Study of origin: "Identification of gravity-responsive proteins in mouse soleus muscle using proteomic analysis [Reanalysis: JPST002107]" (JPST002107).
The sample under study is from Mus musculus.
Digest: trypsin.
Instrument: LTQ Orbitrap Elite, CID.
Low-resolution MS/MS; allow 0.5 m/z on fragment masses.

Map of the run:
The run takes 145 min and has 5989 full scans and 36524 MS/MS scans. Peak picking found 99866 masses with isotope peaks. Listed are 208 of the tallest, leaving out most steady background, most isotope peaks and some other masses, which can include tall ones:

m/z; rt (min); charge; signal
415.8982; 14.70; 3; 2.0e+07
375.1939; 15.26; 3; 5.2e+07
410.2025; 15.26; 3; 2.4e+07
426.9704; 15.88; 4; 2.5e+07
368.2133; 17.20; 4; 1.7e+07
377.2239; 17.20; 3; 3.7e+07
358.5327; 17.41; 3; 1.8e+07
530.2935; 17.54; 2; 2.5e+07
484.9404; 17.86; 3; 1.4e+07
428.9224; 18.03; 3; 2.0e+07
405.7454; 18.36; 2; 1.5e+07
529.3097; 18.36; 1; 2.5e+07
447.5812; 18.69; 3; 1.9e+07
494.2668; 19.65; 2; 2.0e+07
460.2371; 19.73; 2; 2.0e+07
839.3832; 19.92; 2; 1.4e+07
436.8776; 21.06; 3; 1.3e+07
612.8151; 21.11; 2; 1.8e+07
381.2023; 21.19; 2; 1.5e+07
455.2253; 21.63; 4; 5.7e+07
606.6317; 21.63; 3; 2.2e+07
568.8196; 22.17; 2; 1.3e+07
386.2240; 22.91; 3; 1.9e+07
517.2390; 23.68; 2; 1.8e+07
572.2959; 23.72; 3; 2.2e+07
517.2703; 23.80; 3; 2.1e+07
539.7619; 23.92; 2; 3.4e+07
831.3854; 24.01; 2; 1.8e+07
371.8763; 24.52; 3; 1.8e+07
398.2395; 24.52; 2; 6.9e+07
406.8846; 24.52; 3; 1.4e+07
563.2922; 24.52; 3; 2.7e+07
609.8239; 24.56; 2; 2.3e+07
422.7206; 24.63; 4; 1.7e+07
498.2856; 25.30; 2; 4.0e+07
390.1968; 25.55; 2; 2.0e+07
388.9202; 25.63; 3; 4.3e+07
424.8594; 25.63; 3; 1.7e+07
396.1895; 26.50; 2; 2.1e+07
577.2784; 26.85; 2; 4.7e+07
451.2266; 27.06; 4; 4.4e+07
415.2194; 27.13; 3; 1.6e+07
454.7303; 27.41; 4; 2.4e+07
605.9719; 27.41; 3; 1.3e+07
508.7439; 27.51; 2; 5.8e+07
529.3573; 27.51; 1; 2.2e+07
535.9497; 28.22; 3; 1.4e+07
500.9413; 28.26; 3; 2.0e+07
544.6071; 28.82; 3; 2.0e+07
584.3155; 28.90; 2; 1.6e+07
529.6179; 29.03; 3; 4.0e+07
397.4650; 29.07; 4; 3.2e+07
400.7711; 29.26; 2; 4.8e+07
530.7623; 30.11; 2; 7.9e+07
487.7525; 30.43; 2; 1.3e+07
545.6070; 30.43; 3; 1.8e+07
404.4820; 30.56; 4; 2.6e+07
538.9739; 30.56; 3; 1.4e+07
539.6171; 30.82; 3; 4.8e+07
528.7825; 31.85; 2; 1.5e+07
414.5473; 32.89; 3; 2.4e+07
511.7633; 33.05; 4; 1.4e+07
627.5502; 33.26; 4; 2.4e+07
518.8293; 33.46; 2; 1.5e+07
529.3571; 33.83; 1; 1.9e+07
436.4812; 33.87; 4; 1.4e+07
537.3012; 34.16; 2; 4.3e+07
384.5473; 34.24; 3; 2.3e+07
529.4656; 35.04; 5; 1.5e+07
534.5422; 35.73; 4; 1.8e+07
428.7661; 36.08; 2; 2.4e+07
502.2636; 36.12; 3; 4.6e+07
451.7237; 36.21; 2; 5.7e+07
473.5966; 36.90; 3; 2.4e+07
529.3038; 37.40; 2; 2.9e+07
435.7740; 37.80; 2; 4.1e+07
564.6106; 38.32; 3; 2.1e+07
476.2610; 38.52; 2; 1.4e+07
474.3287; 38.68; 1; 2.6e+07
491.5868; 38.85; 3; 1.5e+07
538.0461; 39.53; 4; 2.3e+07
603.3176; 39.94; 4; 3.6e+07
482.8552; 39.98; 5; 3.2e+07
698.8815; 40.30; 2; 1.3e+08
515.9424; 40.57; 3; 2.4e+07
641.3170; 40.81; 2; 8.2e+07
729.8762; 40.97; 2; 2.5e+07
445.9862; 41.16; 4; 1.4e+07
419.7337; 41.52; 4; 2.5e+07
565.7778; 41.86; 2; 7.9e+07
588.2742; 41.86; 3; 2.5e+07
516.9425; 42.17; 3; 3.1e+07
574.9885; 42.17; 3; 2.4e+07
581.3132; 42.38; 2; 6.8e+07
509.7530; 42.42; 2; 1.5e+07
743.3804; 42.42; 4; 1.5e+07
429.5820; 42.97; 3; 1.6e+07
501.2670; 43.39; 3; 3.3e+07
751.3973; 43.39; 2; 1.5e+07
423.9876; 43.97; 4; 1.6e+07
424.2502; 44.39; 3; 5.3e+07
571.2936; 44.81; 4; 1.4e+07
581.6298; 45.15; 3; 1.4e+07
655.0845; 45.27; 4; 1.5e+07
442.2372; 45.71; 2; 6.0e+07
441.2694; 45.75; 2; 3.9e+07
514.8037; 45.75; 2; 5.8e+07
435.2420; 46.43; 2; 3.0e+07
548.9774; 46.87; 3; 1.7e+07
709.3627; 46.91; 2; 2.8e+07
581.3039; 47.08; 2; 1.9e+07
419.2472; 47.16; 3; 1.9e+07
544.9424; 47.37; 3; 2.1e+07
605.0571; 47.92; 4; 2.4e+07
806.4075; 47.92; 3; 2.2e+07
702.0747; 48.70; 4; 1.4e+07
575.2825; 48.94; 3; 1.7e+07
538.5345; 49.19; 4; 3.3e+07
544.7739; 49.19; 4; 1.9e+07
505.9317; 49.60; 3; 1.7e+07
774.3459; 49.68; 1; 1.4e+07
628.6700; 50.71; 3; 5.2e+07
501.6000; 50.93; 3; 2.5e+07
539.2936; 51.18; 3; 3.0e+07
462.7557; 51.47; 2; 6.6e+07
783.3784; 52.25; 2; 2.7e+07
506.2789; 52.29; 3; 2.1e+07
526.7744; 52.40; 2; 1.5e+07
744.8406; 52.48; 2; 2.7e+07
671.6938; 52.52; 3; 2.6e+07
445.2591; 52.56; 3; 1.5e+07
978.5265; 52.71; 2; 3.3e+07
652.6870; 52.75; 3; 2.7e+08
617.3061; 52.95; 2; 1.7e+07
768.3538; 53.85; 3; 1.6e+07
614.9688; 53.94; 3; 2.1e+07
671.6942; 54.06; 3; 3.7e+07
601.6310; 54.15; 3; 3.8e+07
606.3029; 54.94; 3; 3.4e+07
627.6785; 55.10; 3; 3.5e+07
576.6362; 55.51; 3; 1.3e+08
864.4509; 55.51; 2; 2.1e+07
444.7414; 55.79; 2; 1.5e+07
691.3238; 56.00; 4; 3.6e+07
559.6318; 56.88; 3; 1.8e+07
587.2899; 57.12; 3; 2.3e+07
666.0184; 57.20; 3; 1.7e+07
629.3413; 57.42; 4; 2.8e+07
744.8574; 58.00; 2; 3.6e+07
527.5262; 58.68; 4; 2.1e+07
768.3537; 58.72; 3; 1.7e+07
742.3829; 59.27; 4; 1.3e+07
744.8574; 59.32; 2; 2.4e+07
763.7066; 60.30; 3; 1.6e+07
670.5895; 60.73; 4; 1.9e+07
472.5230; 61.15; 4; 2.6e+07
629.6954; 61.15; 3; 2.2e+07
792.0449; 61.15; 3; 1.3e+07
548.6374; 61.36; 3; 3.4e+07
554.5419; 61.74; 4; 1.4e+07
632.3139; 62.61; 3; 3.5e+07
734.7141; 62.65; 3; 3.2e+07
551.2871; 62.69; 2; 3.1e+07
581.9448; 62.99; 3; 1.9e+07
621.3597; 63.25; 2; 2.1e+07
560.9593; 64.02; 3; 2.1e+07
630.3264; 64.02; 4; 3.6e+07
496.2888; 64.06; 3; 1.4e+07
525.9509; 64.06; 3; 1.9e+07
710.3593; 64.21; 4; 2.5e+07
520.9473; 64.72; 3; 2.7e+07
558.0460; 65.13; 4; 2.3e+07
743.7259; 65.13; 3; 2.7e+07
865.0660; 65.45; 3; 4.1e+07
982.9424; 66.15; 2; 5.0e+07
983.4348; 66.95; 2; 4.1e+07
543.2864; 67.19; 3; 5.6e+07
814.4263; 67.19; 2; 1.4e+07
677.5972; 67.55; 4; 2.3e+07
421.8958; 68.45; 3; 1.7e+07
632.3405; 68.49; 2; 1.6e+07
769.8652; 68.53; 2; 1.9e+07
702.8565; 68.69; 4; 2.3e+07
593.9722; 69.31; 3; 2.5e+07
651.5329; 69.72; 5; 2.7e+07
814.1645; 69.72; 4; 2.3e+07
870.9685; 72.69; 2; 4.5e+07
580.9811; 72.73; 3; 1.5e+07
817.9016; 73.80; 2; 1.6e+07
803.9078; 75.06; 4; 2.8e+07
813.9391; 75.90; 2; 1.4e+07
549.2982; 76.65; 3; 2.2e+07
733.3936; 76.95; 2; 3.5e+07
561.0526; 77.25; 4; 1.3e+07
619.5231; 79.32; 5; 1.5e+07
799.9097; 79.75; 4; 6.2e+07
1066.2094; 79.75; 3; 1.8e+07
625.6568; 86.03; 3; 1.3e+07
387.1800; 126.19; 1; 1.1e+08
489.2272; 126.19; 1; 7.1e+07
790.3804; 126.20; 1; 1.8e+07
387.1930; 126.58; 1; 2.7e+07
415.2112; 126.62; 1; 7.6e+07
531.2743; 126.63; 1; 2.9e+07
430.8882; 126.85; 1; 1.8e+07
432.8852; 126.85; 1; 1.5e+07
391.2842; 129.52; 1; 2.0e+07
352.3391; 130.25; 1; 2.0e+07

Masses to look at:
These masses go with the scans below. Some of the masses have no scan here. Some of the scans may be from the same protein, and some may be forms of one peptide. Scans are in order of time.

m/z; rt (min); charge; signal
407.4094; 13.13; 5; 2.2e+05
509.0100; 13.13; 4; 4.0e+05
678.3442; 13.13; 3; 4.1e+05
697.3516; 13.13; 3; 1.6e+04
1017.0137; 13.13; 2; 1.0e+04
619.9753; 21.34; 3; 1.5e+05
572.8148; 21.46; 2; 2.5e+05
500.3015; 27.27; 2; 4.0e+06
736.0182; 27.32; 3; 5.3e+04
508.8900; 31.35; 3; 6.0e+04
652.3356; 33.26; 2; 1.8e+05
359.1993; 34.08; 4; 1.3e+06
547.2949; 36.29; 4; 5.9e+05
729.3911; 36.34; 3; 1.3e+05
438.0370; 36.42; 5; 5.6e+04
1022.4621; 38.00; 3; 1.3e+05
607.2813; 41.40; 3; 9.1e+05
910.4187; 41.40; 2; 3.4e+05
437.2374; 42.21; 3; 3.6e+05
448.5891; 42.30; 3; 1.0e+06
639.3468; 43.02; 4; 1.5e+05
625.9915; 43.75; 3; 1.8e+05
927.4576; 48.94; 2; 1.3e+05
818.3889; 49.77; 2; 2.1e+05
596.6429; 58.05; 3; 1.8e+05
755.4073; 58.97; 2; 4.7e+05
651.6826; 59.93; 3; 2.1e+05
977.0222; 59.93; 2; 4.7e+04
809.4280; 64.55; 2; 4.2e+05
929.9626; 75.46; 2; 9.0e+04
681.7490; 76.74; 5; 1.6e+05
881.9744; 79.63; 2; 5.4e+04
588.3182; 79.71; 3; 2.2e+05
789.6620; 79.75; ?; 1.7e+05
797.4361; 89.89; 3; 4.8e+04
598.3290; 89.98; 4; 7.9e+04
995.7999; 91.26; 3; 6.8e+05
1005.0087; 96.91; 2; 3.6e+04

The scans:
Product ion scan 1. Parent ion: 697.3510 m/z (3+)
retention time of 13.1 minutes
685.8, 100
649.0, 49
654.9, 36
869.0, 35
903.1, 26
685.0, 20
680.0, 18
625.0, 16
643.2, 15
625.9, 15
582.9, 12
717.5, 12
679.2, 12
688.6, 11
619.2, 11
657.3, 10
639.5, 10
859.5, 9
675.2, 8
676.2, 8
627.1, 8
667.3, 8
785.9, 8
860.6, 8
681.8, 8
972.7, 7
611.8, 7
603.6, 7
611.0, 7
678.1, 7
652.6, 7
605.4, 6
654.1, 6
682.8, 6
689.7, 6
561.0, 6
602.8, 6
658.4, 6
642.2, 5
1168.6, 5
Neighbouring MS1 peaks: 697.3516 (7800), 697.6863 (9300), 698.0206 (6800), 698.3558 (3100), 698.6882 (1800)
ID: ERPHHHAGNQTTALQH(cam)AK
Confidence in the match: speculative, 15%
Competing matches: ERPHHH(cam)AGNQTTALQHAK (speculative, 15%); none of these (fair, 70%)
From: Nebulin (Neb, A0A571BF58), if the peptide is right
Assignments (top candidate):
582.9  b10(2+)
649.0  y12(2+)
657.3  b5
658.4  b5 13C
717.5  y13(2+)
785.9  y14(2+)
903.1  y16(2+)
1168.6  y10

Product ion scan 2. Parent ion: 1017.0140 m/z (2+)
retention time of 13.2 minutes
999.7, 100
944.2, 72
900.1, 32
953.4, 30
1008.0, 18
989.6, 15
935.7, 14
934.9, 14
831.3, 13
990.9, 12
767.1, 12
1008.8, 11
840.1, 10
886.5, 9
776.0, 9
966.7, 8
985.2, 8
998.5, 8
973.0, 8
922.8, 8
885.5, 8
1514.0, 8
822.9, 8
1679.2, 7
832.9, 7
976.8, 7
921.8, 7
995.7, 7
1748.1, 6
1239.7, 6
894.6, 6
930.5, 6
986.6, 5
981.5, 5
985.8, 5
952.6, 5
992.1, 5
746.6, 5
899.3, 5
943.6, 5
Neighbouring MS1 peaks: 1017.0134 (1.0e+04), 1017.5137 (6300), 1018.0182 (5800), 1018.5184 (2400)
ID: ERPHHHAGNQTTALQHAK
Confidence in the match: good, 90%
Competing matches: -
From: Nebulin (Neb, A0A571BF58)
Assignments:
831.3  b15-H2O(2+)
922.8  b8
944.2  b17(2+)
1008.0  precursor-H2O(2+)
1514.0  y14
1679.2  b15
1748.1  y16

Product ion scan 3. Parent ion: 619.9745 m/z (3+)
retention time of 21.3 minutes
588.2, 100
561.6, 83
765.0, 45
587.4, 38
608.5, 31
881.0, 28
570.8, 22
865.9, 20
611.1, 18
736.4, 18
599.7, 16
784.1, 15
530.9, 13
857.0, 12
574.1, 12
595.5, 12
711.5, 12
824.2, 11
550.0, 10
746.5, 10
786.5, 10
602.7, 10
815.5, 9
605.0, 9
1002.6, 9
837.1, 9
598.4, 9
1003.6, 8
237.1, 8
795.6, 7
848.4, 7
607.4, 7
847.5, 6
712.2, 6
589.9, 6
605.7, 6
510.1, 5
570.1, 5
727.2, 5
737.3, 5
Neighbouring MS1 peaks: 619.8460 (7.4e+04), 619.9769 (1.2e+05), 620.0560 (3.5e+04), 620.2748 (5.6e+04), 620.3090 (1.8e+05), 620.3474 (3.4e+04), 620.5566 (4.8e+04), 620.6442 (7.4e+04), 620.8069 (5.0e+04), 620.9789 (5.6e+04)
ID: KTGQAAGFSYTDANK(cam)NK
Confidence in the match: speculative, 20%
Competing matches: KTGQAAGFSYTD(cam)ANKNK (speculative, 15%); none of these (fair, 65%)
From: Cytochrome c, somatic (Cycs, P62897), if the peptide is right
Assignments (top candidate):
746.5  y6
786.5  y14(2+)
847.5  y7
848.4  b9
865.9  y16(2+)

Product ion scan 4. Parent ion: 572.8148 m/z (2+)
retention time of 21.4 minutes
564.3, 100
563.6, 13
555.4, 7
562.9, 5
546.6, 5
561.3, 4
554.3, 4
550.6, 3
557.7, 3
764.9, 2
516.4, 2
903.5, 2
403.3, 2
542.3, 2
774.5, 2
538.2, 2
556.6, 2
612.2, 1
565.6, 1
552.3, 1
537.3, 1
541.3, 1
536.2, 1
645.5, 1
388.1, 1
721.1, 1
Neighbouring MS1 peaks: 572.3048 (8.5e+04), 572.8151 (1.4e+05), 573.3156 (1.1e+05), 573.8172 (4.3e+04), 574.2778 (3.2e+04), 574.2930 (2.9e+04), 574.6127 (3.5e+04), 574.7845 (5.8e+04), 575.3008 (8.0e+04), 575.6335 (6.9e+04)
ID: QLEEEIK(cam)AK
Confidence in the match: fair, 70%
Competing matches: QLEEEIKAK(cam) (speculative, 5%); none of these (speculative, 25%)
From: Myosin-1 (Myh1, Q5SX40), if the peptide is right
Assignments (top candidate):
403.3  y3
516.4  y4
564.3  precursor-H2O(2+)
903.5  y7

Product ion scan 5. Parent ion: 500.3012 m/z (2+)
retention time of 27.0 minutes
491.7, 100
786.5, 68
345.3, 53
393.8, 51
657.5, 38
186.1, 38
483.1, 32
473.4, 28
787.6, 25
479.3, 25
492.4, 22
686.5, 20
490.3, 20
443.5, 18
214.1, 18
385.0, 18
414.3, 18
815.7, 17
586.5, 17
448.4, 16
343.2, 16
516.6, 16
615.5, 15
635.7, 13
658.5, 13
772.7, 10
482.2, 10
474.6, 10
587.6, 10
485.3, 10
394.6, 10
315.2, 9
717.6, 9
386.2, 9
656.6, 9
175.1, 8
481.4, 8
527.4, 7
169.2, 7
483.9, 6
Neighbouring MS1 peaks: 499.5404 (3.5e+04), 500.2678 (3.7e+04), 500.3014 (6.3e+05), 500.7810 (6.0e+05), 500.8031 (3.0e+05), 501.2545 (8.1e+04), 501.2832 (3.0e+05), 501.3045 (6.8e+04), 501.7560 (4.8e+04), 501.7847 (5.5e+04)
ID: NVEAIKGLR
Confidence in the match: firm, 99%
Competing matches: -
From: Myosin-1 (Myh1, Q5SX40)
Assignments:
175.1  y1
186.1  a2
214.1  b2
315.2  a3
343.2  b3
345.3  y3
393.8  y7(2+)
414.3  b4
443.5  y8(2+)
473.4  y4
474.6  y4 13C
491.7  precursor-H2O(2+)
527.4  b5
586.5  y5
657.5  y6
658.5  y6 13C
786.5  y7
787.6  y7 13C

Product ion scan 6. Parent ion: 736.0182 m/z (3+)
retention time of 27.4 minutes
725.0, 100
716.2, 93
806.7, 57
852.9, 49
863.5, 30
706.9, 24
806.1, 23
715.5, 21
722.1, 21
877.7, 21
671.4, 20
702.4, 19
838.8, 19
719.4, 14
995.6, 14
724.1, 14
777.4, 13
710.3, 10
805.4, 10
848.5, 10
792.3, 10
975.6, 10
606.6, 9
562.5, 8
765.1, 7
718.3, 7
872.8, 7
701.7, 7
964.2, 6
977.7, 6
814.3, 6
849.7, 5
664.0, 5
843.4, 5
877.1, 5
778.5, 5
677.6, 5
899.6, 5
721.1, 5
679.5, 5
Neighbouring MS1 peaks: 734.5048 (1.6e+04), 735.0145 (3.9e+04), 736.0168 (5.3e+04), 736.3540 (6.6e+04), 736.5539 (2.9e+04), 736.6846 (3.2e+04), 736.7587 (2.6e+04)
ID: QKYEETHAELEASQK(carb)ESR
Confidence in the match: speculative, 35%
Competing matches: none of these (fair, 65%)
From: Myosin-1 (Myh1, Q5SX40), if the peptide is right
Assignments:
562.5  y4
715.5  b12(2+)
765.1  y13(2+)
777.4  y6
778.5  y6 13C
848.5  y7
849.7  y7 13C
975.6  y16(2+)

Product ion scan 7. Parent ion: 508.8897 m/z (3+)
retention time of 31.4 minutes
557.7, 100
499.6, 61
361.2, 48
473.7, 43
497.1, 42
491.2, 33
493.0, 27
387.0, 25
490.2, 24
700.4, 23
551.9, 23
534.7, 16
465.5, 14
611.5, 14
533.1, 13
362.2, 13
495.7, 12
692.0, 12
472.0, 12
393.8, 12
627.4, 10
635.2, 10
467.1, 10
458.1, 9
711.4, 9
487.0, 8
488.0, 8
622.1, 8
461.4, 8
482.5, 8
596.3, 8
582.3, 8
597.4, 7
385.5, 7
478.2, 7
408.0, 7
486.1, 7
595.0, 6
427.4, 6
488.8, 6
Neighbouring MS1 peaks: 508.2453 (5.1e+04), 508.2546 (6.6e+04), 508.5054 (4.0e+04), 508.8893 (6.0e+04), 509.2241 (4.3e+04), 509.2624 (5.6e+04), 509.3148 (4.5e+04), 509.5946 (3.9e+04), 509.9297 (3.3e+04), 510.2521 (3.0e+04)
ID: no peptide assigned

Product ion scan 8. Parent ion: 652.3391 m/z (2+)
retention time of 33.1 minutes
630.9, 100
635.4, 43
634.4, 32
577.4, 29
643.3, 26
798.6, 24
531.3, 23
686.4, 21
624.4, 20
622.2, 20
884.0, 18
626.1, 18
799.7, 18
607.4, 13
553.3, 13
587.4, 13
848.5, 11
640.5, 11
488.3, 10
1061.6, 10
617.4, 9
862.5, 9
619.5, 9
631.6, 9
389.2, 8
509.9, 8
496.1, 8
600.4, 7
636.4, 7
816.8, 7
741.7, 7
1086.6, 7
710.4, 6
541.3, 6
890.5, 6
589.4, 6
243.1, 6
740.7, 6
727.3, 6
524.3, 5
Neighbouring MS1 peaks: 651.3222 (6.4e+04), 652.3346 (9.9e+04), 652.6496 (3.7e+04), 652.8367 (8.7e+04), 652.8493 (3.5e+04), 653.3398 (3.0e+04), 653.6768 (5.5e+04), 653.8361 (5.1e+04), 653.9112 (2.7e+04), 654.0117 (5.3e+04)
ID: IEAQNK(carb)PFDAK
Confidence in the match: good, 85%
Competing matches: none of these (speculative, 15%)
From: Myosin-1 (Myh1, Q5SX40) (or a close relative)
Assignments:
243.1  b2
496.1  y8(2+)
531.3  y9(2+)
577.4  y5
643.3  precursor-H2O(2+)
710.4  b6-NH3
727.3  b6
862.5  y7
1061.6  y9
1086.6  b9

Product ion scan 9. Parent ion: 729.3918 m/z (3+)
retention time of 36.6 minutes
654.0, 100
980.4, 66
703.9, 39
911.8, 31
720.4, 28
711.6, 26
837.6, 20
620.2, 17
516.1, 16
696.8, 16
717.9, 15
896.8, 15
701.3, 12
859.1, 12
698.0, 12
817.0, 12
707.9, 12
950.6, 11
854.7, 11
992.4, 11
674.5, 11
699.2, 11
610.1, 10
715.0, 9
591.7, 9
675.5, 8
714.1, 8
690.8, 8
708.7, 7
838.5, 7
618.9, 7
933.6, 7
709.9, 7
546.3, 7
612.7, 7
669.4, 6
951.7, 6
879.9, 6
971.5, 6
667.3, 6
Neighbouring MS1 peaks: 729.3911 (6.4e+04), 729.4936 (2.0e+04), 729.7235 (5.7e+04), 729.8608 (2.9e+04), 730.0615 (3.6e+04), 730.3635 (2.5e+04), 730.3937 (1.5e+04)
ID: VKHNQENISSVLYKENVGK
Confidence in the match: firm, 99%
Competing matches: -
From: Nebulin (Neb, A0A571BF58)
Assignments:
546.3  y5
610.1  b11-H2O(2+)
612.7  y11(2+)
618.9  b11(2+)
654.0  y17(3+)
674.5  y6
696.8  y18(3+)
837.6  y7
838.5  y7 13C
854.7  y15(2+)
911.8  y16(2+)
950.6  y8
951.7  y8 13C
980.4  y17(2+)
992.4  b17(2+)

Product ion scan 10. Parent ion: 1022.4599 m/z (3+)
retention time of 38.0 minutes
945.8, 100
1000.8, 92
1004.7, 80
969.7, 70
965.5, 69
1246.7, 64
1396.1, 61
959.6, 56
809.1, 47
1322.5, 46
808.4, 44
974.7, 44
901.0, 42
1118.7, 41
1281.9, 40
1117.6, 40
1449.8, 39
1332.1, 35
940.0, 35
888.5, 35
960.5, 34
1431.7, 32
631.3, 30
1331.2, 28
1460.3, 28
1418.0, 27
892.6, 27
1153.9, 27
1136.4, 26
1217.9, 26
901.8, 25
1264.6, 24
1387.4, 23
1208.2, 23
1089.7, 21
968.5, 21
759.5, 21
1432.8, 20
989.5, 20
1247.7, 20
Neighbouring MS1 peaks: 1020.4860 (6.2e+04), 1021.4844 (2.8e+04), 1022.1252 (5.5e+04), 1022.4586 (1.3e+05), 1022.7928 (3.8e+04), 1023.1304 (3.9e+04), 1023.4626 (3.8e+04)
ID: ETPWHGQGQDQ(deam)GQGPSQESAAEQGAVEKQ
Confidence in the match: speculative, 35%
Competing matches: ETPWHGQGQDQGQ(deam)GPSQESAAEQGAVEKQ (speculative, 20%); ETPWHGQGQDQGQGPSQ(deam)ESAAEQGAVEKQ (speculative, 10%); ETPWHGQGQDQGQGPSQESAAEQGAVEKQ selected as M+1 (speculative, 10%); none of these (speculative, 25%)
From: Synaptophysin-like protein 2 (Sypl2, O89104), if the peptide is right
Assignments (top candidate):
631.3  y6
759.5  y7
808.4  y16(2+)
888.5  y8
901.0  y18(2+)
945.8  y27(3+)
959.6  y9
960.5  y9 13C
965.5  y19(2+)
1089.7  b21(2+)
1117.6  y11
1136.4  b10
1153.9  b22(2+)
1208.2  y24(2+)
1217.9  b23(2+)
1246.7  y12 or b24(2+)
1281.9  b25(2+)
1322.5  b12
1387.4  b27-H2O(2+)
1396.1  b27(2+)
1418.0  y27(2+)
1460.3  b28(2+)

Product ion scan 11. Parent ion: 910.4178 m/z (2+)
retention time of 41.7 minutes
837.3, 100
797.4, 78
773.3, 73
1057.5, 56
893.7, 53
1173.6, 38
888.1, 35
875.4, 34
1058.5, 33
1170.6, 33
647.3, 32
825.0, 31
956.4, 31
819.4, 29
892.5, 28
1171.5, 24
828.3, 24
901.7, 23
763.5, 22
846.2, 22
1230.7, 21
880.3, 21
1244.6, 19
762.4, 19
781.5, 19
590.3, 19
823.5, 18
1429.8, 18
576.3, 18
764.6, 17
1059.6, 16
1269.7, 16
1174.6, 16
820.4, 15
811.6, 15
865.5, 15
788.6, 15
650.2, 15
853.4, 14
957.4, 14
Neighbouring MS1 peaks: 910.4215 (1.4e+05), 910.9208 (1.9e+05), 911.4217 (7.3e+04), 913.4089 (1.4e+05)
ID: NIC(cam)YVITHGDAK(cam)DQE
Confidence in the match: tentative, 60%
Competing matches: NIC(cam)YVITHGDAKD(cam)QE (speculative, 10%); none of these (speculative, 30%)
From: Myosin regulatory light chain 11 (Myl11, P97457), if the peptide is right
Assignments (top candidate):
576.3  y4
647.3  y5
650.2  b5
762.4  y6
763.5  b6
819.4  y7
820.4  y7 13C
853.4  y14(2+)
901.7  precursor-H2O(2+)
956.4  y8
957.4  y8 13C
1057.5  y9
1170.6  y10
1171.5  y10 13C
1173.6  b10
1174.6  b10 13C
1244.6  b11
1269.7  y11
1429.8  b12

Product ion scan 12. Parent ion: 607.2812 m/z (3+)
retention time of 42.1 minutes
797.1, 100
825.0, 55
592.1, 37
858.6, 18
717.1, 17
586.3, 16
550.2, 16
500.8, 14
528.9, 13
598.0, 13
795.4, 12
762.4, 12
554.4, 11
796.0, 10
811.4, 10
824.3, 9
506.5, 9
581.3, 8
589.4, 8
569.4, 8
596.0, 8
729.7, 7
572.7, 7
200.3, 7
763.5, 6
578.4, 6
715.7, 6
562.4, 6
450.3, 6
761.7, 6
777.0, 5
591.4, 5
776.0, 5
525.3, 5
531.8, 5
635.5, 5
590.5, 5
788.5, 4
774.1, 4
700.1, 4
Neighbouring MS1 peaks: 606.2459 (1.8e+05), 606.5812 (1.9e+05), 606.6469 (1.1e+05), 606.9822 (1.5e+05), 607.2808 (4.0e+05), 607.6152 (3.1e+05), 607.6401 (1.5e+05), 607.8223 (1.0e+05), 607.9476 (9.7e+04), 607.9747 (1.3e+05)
ID: unassigned

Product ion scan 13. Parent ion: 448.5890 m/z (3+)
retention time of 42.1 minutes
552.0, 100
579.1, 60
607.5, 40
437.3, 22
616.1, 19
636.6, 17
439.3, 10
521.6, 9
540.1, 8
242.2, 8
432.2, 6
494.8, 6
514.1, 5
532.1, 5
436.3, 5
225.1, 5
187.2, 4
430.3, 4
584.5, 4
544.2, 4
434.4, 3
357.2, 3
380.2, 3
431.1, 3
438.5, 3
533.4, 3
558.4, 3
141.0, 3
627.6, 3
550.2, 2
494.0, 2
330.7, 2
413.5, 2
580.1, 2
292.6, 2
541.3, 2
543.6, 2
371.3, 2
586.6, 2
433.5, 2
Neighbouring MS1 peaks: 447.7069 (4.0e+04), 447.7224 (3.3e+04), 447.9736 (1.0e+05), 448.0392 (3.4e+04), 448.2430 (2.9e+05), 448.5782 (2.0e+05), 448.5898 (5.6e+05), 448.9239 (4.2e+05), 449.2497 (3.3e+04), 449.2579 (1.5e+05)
ID: unknown

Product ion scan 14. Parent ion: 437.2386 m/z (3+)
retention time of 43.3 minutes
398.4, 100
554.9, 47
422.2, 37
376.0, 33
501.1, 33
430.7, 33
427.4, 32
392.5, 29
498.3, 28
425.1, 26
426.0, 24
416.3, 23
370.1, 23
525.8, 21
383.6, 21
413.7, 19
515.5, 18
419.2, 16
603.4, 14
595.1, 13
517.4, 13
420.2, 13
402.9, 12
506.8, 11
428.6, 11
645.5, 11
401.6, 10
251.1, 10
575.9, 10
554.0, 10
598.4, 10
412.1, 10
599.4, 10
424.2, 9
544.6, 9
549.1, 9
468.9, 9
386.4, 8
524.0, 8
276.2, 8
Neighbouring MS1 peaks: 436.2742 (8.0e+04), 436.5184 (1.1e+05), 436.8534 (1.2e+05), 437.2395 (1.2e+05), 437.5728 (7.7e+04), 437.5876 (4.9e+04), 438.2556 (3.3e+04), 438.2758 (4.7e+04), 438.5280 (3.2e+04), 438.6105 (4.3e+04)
ID: NSLIESDLKYK
Confidence in the match: good, 90%
Competing matches: -
From: Nebulin (Neb, A0A571BF58)
Assignments:
276.2  y4(2+)
498.3  y8(2+)
501.1  b9(2+)
554.9  y9(2+)
598.4  y10(2+)

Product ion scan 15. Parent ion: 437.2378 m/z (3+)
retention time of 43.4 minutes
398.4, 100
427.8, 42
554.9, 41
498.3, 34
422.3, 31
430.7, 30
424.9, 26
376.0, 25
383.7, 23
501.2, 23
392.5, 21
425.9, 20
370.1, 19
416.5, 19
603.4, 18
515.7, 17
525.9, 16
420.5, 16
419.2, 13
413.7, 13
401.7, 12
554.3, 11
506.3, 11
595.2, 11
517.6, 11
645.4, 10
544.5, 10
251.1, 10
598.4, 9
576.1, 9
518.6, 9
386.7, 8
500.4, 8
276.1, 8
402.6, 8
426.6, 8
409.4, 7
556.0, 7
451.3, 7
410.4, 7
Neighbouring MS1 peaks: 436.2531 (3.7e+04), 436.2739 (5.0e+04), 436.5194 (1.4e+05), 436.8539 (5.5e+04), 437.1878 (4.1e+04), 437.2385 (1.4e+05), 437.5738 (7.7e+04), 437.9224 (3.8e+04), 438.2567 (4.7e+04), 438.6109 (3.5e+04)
Same precursor as scan 14 and at about the same time. Shared peaks include scan 14's y4(2+), y8(2+), y9(2+) and y10(2+).
ID: NSLIESDLKYK
Confidence in the match: good, 95%
Competing matches: -
From: Nebulin (Neb, A0A571BF58)
Assignments:
276.1  y4(2+)
427.8  b8-H2O(2+)
498.3  y8(2+)
554.9  y9(2+)
598.4  y10(2+)

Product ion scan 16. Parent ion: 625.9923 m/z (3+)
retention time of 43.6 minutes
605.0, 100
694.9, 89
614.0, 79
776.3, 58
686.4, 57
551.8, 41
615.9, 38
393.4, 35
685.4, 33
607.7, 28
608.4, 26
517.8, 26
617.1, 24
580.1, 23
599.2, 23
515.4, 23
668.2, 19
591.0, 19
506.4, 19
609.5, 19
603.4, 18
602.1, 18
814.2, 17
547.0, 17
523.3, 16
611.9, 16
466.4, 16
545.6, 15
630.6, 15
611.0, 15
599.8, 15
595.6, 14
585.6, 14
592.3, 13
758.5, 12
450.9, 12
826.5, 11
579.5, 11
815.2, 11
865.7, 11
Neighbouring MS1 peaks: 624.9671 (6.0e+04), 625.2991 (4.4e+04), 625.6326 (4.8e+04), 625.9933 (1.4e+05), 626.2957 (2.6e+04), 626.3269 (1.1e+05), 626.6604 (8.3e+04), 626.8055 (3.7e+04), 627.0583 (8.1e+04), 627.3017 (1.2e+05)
ID: KK(cam)ALSSMGANYSSYLAK
Confidence in the match: speculative, 15%
Competing matches: K(cam)KALSSMGANYSSYLAK (speculative, 15%); (cam)-KKALSSMGANYSSYLAK (speculative, 5%); none of these (fair, 65%)
From: Troponin T, fast skeletal muscle (Tnnt3, Q9QZ47), if the peptide is right
Assignments (top candidate):
466.4  b9(2+)
523.3  b10(2+)
585.6  b5
605.0  b11(2+)
668.2  y6
865.7  b16(2+) or y16-H2O(2+)

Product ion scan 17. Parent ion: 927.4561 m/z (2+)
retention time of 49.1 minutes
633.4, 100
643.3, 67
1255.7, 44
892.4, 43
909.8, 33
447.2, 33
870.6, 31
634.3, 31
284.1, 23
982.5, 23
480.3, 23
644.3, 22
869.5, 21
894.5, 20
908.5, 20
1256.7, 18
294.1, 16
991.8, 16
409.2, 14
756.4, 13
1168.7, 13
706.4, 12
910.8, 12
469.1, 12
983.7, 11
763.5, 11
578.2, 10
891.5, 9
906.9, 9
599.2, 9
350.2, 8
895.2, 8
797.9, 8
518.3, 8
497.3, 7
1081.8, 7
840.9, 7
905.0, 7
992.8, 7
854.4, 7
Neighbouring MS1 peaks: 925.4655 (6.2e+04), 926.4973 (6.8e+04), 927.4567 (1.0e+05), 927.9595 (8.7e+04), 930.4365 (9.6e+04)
ID: NQENISSVLYKENMGK
Confidence in the match: tentative, 50%
Competing matches: NQENLSSVLYKENMGK (tentative, 50%)
From: Nebulin (Neb, A0A571BF58)
Assignments (top candidate):
469.1  b4-NH3
578.2  y5
599.2  b5
706.4  y6
756.4  b7-NH3
854.4  b8-H2O
869.5  y7
870.6  y15(2+)
982.5  y8
983.7  y8 13C
1168.7  y10
1255.7  y11
1256.7  y11 13C

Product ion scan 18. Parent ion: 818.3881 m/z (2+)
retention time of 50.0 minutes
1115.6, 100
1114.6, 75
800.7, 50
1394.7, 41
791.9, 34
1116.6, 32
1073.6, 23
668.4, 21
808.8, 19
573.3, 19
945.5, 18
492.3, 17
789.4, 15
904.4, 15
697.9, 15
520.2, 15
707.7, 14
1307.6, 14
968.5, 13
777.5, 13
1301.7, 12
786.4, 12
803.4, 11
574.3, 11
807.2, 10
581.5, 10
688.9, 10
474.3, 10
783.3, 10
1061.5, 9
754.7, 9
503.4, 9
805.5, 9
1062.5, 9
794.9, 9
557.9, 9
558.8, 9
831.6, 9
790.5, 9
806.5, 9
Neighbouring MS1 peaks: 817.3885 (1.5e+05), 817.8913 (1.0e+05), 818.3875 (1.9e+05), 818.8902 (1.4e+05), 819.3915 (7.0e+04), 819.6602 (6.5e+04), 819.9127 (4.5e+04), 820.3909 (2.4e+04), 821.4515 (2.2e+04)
ID: (cam)-ALSSM(ox)GANYSSYLAK
Confidence in the match: fair, 65%
Competing matches: none of these (speculative, 35%)
From: Troponin T, fast skeletal muscle (Tnnt3, Q9QZ47), if the peptide is right
Assignments:
581.5  y5
668.4  y6
697.9  y13(2+)
805.5  b8
831.6  y7
945.5  y8
968.5  b9
1073.6  y10
1307.6  y12
1394.7  y13

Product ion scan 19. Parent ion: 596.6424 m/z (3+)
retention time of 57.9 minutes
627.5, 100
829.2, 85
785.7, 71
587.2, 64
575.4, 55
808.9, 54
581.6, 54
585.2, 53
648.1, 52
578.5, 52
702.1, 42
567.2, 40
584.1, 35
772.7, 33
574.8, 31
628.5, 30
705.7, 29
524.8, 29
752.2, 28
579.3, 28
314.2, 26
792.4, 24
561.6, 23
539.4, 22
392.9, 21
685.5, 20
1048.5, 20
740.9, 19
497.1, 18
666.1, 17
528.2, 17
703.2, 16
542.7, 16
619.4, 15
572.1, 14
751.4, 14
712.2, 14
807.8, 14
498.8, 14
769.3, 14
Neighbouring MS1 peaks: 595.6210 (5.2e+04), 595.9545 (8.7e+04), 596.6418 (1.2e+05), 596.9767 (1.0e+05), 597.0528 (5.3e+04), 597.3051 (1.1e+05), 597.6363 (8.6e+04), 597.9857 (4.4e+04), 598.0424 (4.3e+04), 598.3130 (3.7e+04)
ID: MSC(cam)DVRLDAIPIQAAK
Confidence in the match: good, 90%
Competing matches: -
From: Nebulin (Neb, A0A571BF58)
Assignments:
314.2  y6(2+)
524.8  b9(2+)
581.6  b10(2+)
627.5  y6
628.5  y6 13C
648.1  y12(2+)
705.7  y13(2+)
785.7  y14(2+) or b14(2+)
829.2  y15(2+)
1048.5  b9

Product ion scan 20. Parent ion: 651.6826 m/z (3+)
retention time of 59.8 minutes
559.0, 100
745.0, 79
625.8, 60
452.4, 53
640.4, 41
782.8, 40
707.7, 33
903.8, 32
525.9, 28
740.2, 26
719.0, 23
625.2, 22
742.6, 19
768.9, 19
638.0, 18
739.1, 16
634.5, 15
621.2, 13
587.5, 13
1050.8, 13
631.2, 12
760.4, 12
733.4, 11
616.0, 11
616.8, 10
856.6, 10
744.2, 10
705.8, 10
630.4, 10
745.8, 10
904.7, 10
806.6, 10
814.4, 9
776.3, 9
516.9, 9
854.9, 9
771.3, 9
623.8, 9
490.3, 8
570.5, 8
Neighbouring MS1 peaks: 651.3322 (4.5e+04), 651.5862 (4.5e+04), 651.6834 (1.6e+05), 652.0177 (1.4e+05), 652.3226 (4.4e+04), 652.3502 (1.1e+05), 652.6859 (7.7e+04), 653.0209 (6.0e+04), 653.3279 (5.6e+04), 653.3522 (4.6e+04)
ID: NDYKLVTDTPVYVQAVK
Confidence in the match: good, 90%
Competing matches: -
From: Nebulin (Neb, A0A571BF58)
Assignments:
452.4  y8(2+)
525.9  b9(2+)
634.5  b5
705.8  b12(2+)
707.7  y6
733.4  b6
806.6  y7
854.9  b15(2+)
903.8  y8
904.7  y8 13C
1050.8  b9

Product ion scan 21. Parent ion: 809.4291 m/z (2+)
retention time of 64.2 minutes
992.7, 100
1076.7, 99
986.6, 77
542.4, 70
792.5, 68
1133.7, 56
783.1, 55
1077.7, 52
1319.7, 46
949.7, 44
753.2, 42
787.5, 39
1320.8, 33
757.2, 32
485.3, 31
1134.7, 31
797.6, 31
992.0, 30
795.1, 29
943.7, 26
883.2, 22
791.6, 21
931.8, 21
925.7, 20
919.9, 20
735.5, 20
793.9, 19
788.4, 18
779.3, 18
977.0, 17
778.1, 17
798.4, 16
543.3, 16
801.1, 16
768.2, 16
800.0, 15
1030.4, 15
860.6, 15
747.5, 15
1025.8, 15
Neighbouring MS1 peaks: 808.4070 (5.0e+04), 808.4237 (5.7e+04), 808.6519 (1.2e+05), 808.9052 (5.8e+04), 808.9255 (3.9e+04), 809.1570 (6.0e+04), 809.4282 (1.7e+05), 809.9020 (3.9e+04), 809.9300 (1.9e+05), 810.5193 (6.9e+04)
ID: LK(cam)GADPEDVITGAFK
Confidence in the match: speculative, 30%
Competing matches: none of these (fair, 70%)
From: Myosin regulatory light chain 11 (Myl11, P97457), if the peptide is right
Assignments:
542.4  b5
543.3  b5 13C
735.5  y7
753.2  y14(2+)
883.2  b8
1076.7  y10
1077.7  y10 13C
1319.7  y13
1320.8  y13 13C

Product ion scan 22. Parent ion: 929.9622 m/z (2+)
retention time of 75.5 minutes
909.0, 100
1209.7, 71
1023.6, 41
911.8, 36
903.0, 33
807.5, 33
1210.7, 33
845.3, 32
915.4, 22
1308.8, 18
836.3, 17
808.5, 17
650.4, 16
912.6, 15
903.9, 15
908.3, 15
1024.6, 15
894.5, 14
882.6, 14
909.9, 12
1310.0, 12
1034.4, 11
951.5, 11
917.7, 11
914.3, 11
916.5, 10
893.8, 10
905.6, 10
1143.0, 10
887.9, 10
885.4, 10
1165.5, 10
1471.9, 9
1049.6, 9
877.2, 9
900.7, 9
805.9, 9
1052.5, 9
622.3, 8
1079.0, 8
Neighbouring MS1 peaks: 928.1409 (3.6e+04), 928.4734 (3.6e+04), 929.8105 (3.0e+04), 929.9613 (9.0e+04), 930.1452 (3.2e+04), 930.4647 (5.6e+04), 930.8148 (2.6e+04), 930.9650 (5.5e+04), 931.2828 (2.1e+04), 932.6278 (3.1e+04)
ID: GIGC(cam)YVWDTPEILHAK
Confidence in the match: good, 90%
Competing matches: -
From: Nebulin (Neb, A0A571BF58)
Assignments:
650.4  b6
807.5  y7
808.5  y7 13C
836.3  b7
845.3  y14(2+)
951.5  b8
1023.6  y9
1024.6  y9 13C
1052.5  b9
1209.7  y10
1210.7  y10 13C
1308.8  y11
1310.0  y11 13C
1471.9  y12

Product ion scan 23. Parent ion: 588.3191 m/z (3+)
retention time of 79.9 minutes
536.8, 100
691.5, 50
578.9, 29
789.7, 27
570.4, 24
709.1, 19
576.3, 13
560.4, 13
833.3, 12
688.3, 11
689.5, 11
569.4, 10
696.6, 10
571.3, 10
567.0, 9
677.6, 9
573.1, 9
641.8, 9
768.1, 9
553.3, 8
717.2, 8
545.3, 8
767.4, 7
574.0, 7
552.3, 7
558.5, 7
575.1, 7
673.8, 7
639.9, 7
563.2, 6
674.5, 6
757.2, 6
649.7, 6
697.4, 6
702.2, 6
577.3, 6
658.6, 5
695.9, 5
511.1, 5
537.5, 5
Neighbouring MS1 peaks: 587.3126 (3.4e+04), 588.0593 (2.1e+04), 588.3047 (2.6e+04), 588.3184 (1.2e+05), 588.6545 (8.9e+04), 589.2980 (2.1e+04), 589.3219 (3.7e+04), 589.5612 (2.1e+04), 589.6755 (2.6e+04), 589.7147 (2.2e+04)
ID: NKFTSIPDAMDIVLAK
Confidence in the match: good, 90%
Competing matches: -
From: Nebulin (Neb, A0A571BF58)
Assignments:
536.8  y10(2+)
553.3  b10(2+)
560.4  b5-H2O
691.5  b6
717.2  b13(2+)

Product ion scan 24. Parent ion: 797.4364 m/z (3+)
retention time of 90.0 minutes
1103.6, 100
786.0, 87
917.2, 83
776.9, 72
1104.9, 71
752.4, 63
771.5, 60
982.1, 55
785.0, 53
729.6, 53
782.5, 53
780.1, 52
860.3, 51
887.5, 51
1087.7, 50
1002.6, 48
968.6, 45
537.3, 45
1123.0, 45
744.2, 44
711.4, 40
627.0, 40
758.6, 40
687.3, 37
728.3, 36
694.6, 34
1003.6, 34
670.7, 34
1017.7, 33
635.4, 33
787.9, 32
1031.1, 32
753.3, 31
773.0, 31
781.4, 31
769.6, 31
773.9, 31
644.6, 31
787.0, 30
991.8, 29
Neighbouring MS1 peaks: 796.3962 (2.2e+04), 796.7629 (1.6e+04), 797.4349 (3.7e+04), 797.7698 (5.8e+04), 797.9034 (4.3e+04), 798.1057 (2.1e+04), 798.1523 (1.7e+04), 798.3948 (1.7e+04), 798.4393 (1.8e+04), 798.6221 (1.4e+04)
ID: QRPDTLKFTSITDSLEQVLAK
Confidence in the match: good, 90%
Competing matches: -
From: Nebulin (Neb, A0A571BF58)
Assignments:
644.6  b11(2+)
711.4  b6
752.4  b13(2+)
887.5  y8
917.2  b16(2+)
1002.6  y9
1003.6  y9 13C
1103.6  y10

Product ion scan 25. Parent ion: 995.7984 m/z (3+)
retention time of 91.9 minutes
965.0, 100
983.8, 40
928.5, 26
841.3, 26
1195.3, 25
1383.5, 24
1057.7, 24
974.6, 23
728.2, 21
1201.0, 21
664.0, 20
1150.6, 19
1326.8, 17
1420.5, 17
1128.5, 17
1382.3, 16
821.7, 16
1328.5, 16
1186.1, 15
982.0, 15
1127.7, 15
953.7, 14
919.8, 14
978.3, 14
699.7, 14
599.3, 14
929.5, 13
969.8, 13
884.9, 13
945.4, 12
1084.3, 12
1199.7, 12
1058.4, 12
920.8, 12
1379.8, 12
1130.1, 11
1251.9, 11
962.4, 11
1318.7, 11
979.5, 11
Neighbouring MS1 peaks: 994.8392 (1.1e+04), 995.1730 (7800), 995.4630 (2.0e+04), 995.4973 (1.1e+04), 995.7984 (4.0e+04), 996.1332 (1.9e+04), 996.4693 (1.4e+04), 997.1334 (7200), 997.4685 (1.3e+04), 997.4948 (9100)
ID: QVEQEKC(cam)ELQAALEEAEASLEHEEGK selected as M+1
Confidence in the match: fair, 75%
Competing matches: QIDQEK(cm)SELQASLEEAEASLEHEEGK (speculative, 10%); none of these (speculative, 15%)
From: Myosin-2 (Myh2, G3UW82) (or a close relative), if the peptide is right
Assignments (top candidate):
599.3  y5
728.2  y6
821.7  y15(2+)
841.3  y7
919.8  y24(3+) or b16-H2O(2+)
928.5  y8
929.5  y8 13C
1128.5  y10
1186.1  y21(2+)
1199.7  y11
1326.8  b23(2+)
1328.5  y12
1382.3  b24-H2O(2+)

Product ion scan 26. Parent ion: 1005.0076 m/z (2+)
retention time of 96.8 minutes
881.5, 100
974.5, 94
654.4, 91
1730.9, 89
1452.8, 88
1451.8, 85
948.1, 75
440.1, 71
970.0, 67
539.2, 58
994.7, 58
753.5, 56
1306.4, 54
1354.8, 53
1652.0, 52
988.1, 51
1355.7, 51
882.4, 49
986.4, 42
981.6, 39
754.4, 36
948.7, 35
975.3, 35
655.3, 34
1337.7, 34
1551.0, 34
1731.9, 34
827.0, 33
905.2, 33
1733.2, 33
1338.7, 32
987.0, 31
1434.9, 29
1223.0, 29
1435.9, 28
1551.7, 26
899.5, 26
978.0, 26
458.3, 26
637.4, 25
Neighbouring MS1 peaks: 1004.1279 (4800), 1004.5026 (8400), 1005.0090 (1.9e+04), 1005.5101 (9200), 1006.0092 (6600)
ID: (carb)-ASGVTVNDEVIKVFNDMK
Confidence in the match: fair, 65%
Competing matches: none of these (speculative, 35%)
From: Cofilin-2 (Cfl2, P45591), if the peptide is right
Assignments:
637.4  y5-NH3
654.4  y5
655.3  y5 13C
753.5  y6
881.5  y7
882.4  y7 13C
899.5  b9-NH3
948.1  y17(2+)
994.7  y8
1223.0  y10
1337.7  y11
1338.7  y11 13C
1434.9  y12-NH3
1435.9  y12-NH3 13C
1451.8  y12
1452.8  y12 13C
1551.0  y13
1652.0  y14

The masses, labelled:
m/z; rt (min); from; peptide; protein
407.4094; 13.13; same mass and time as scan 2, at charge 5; ERPHHHAGNQTTALQHAK; Neb
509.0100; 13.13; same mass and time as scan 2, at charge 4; ERPHHHAGNQTTALQHAK; Neb
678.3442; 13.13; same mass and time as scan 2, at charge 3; ERPHHHAGNQTTALQHAK; Neb
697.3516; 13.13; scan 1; ERPHHHAGNQTTALQH(cam)AK (only a guess); Neb, if the peptide is right
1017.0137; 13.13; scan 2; ERPHHHAGNQTTALQHAK; Neb
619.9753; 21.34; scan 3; KTGQAAGFSYTDANK(cam)NK (only a guess); Cycs, if the peptide is right
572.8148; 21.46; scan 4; QLEEEIK(cam)AK (uncertain); Myh1, if the peptide is right
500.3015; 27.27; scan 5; NVEAIKGLR; Myh1
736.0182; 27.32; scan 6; QKYEETHAELEASQK(carb)ESR (only a guess); Myh1, if the peptide is right
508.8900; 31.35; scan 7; not assigned; -
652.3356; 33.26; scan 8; IEAQNK(carb)PFDAK; Myh1 (or a close relative)
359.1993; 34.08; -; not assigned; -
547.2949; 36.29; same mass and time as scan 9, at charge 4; VKHNQENISSVLYKENVGK; Neb
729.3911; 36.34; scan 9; VKHNQENISSVLYKENVGK; Neb
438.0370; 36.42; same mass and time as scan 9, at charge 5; VKHNQENISSVLYKENVGK; Neb
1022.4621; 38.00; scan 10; ETPWHGQGQDQ(deam)GQGPSQESAAEQGAVEKQ (only a guess); Sypl2, if the peptide is right
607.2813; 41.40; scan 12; not assigned; -
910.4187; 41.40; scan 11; NIC(cam)YVITHGDAK(cam)DQE (uncertain); Myl11, if the peptide is right
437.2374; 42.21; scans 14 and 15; NSLIESDLKYK; Neb
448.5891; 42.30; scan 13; not assigned; -
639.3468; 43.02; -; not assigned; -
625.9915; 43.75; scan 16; KK(cam)ALSSMGANYSSYLAK (only a guess); Tnnt3, if the peptide is right
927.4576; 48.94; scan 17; NQENISSVLYKENMGK (I or L uncertain); Neb
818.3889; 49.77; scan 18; (cam)-ALSSM(ox)GANYSSYLAK (uncertain); Tnnt3, if the peptide is right
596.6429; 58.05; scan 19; MSC(cam)DVRLDAIPIQAAK; Neb
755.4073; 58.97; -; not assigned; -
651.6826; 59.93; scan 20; NDYKLVTDTPVYVQAVK; Neb
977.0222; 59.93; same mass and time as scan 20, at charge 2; NDYKLVTDTPVYVQAVK; Neb
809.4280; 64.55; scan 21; LK(cam)GADPEDVITGAFK (only a guess); Myl11, if the peptide is right
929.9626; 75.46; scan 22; GIGC(cam)YVWDTPEILHAK; Neb
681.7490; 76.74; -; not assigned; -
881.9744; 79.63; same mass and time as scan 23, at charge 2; NKFTSIPDAMDIVLAK; Neb
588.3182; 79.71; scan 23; NKFTSIPDAMDIVLAK; Neb
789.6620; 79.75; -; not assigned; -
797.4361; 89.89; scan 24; QRPDTLKFTSITDSLEQVLAK; Neb
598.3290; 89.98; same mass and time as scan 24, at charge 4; QRPDTLKFTSITDSLEQVLAK; Neb
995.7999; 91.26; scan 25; QVEQEKC(cam)ELQAALEEAEASLEHEEGK selected as M+1 (uncertain); Myh2 (or a close relative), if the peptide is right
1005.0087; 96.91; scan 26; (carb)-ASGVTVNDEVIKVFNDMK (uncertain); Cfl2, if the peptide is right

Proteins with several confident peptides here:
- Scans 2, 9, 14, 15, 17, 19, 20, 22, 23 and 24: 9 peptides of Nebulin (Neb, A0A571BF58). These scans cover residues 2449-2464, 3659-3679, 4706-4721, 5577-5592, 5612-5628, 5927-5944, 6367-6377, 7121-7136 and 7149-7167 of its 7523 residues. Scan 1 may belong here too.
- Scans 5 and 8: 2 peptides of Myosin-1 (Myh1, Q5SX40). These scans cover residues 25-35 and 1840-1848 of its 1942 residues. 1 of the peptides could also come from a close relative. Scans 4 and 6 may belong here too.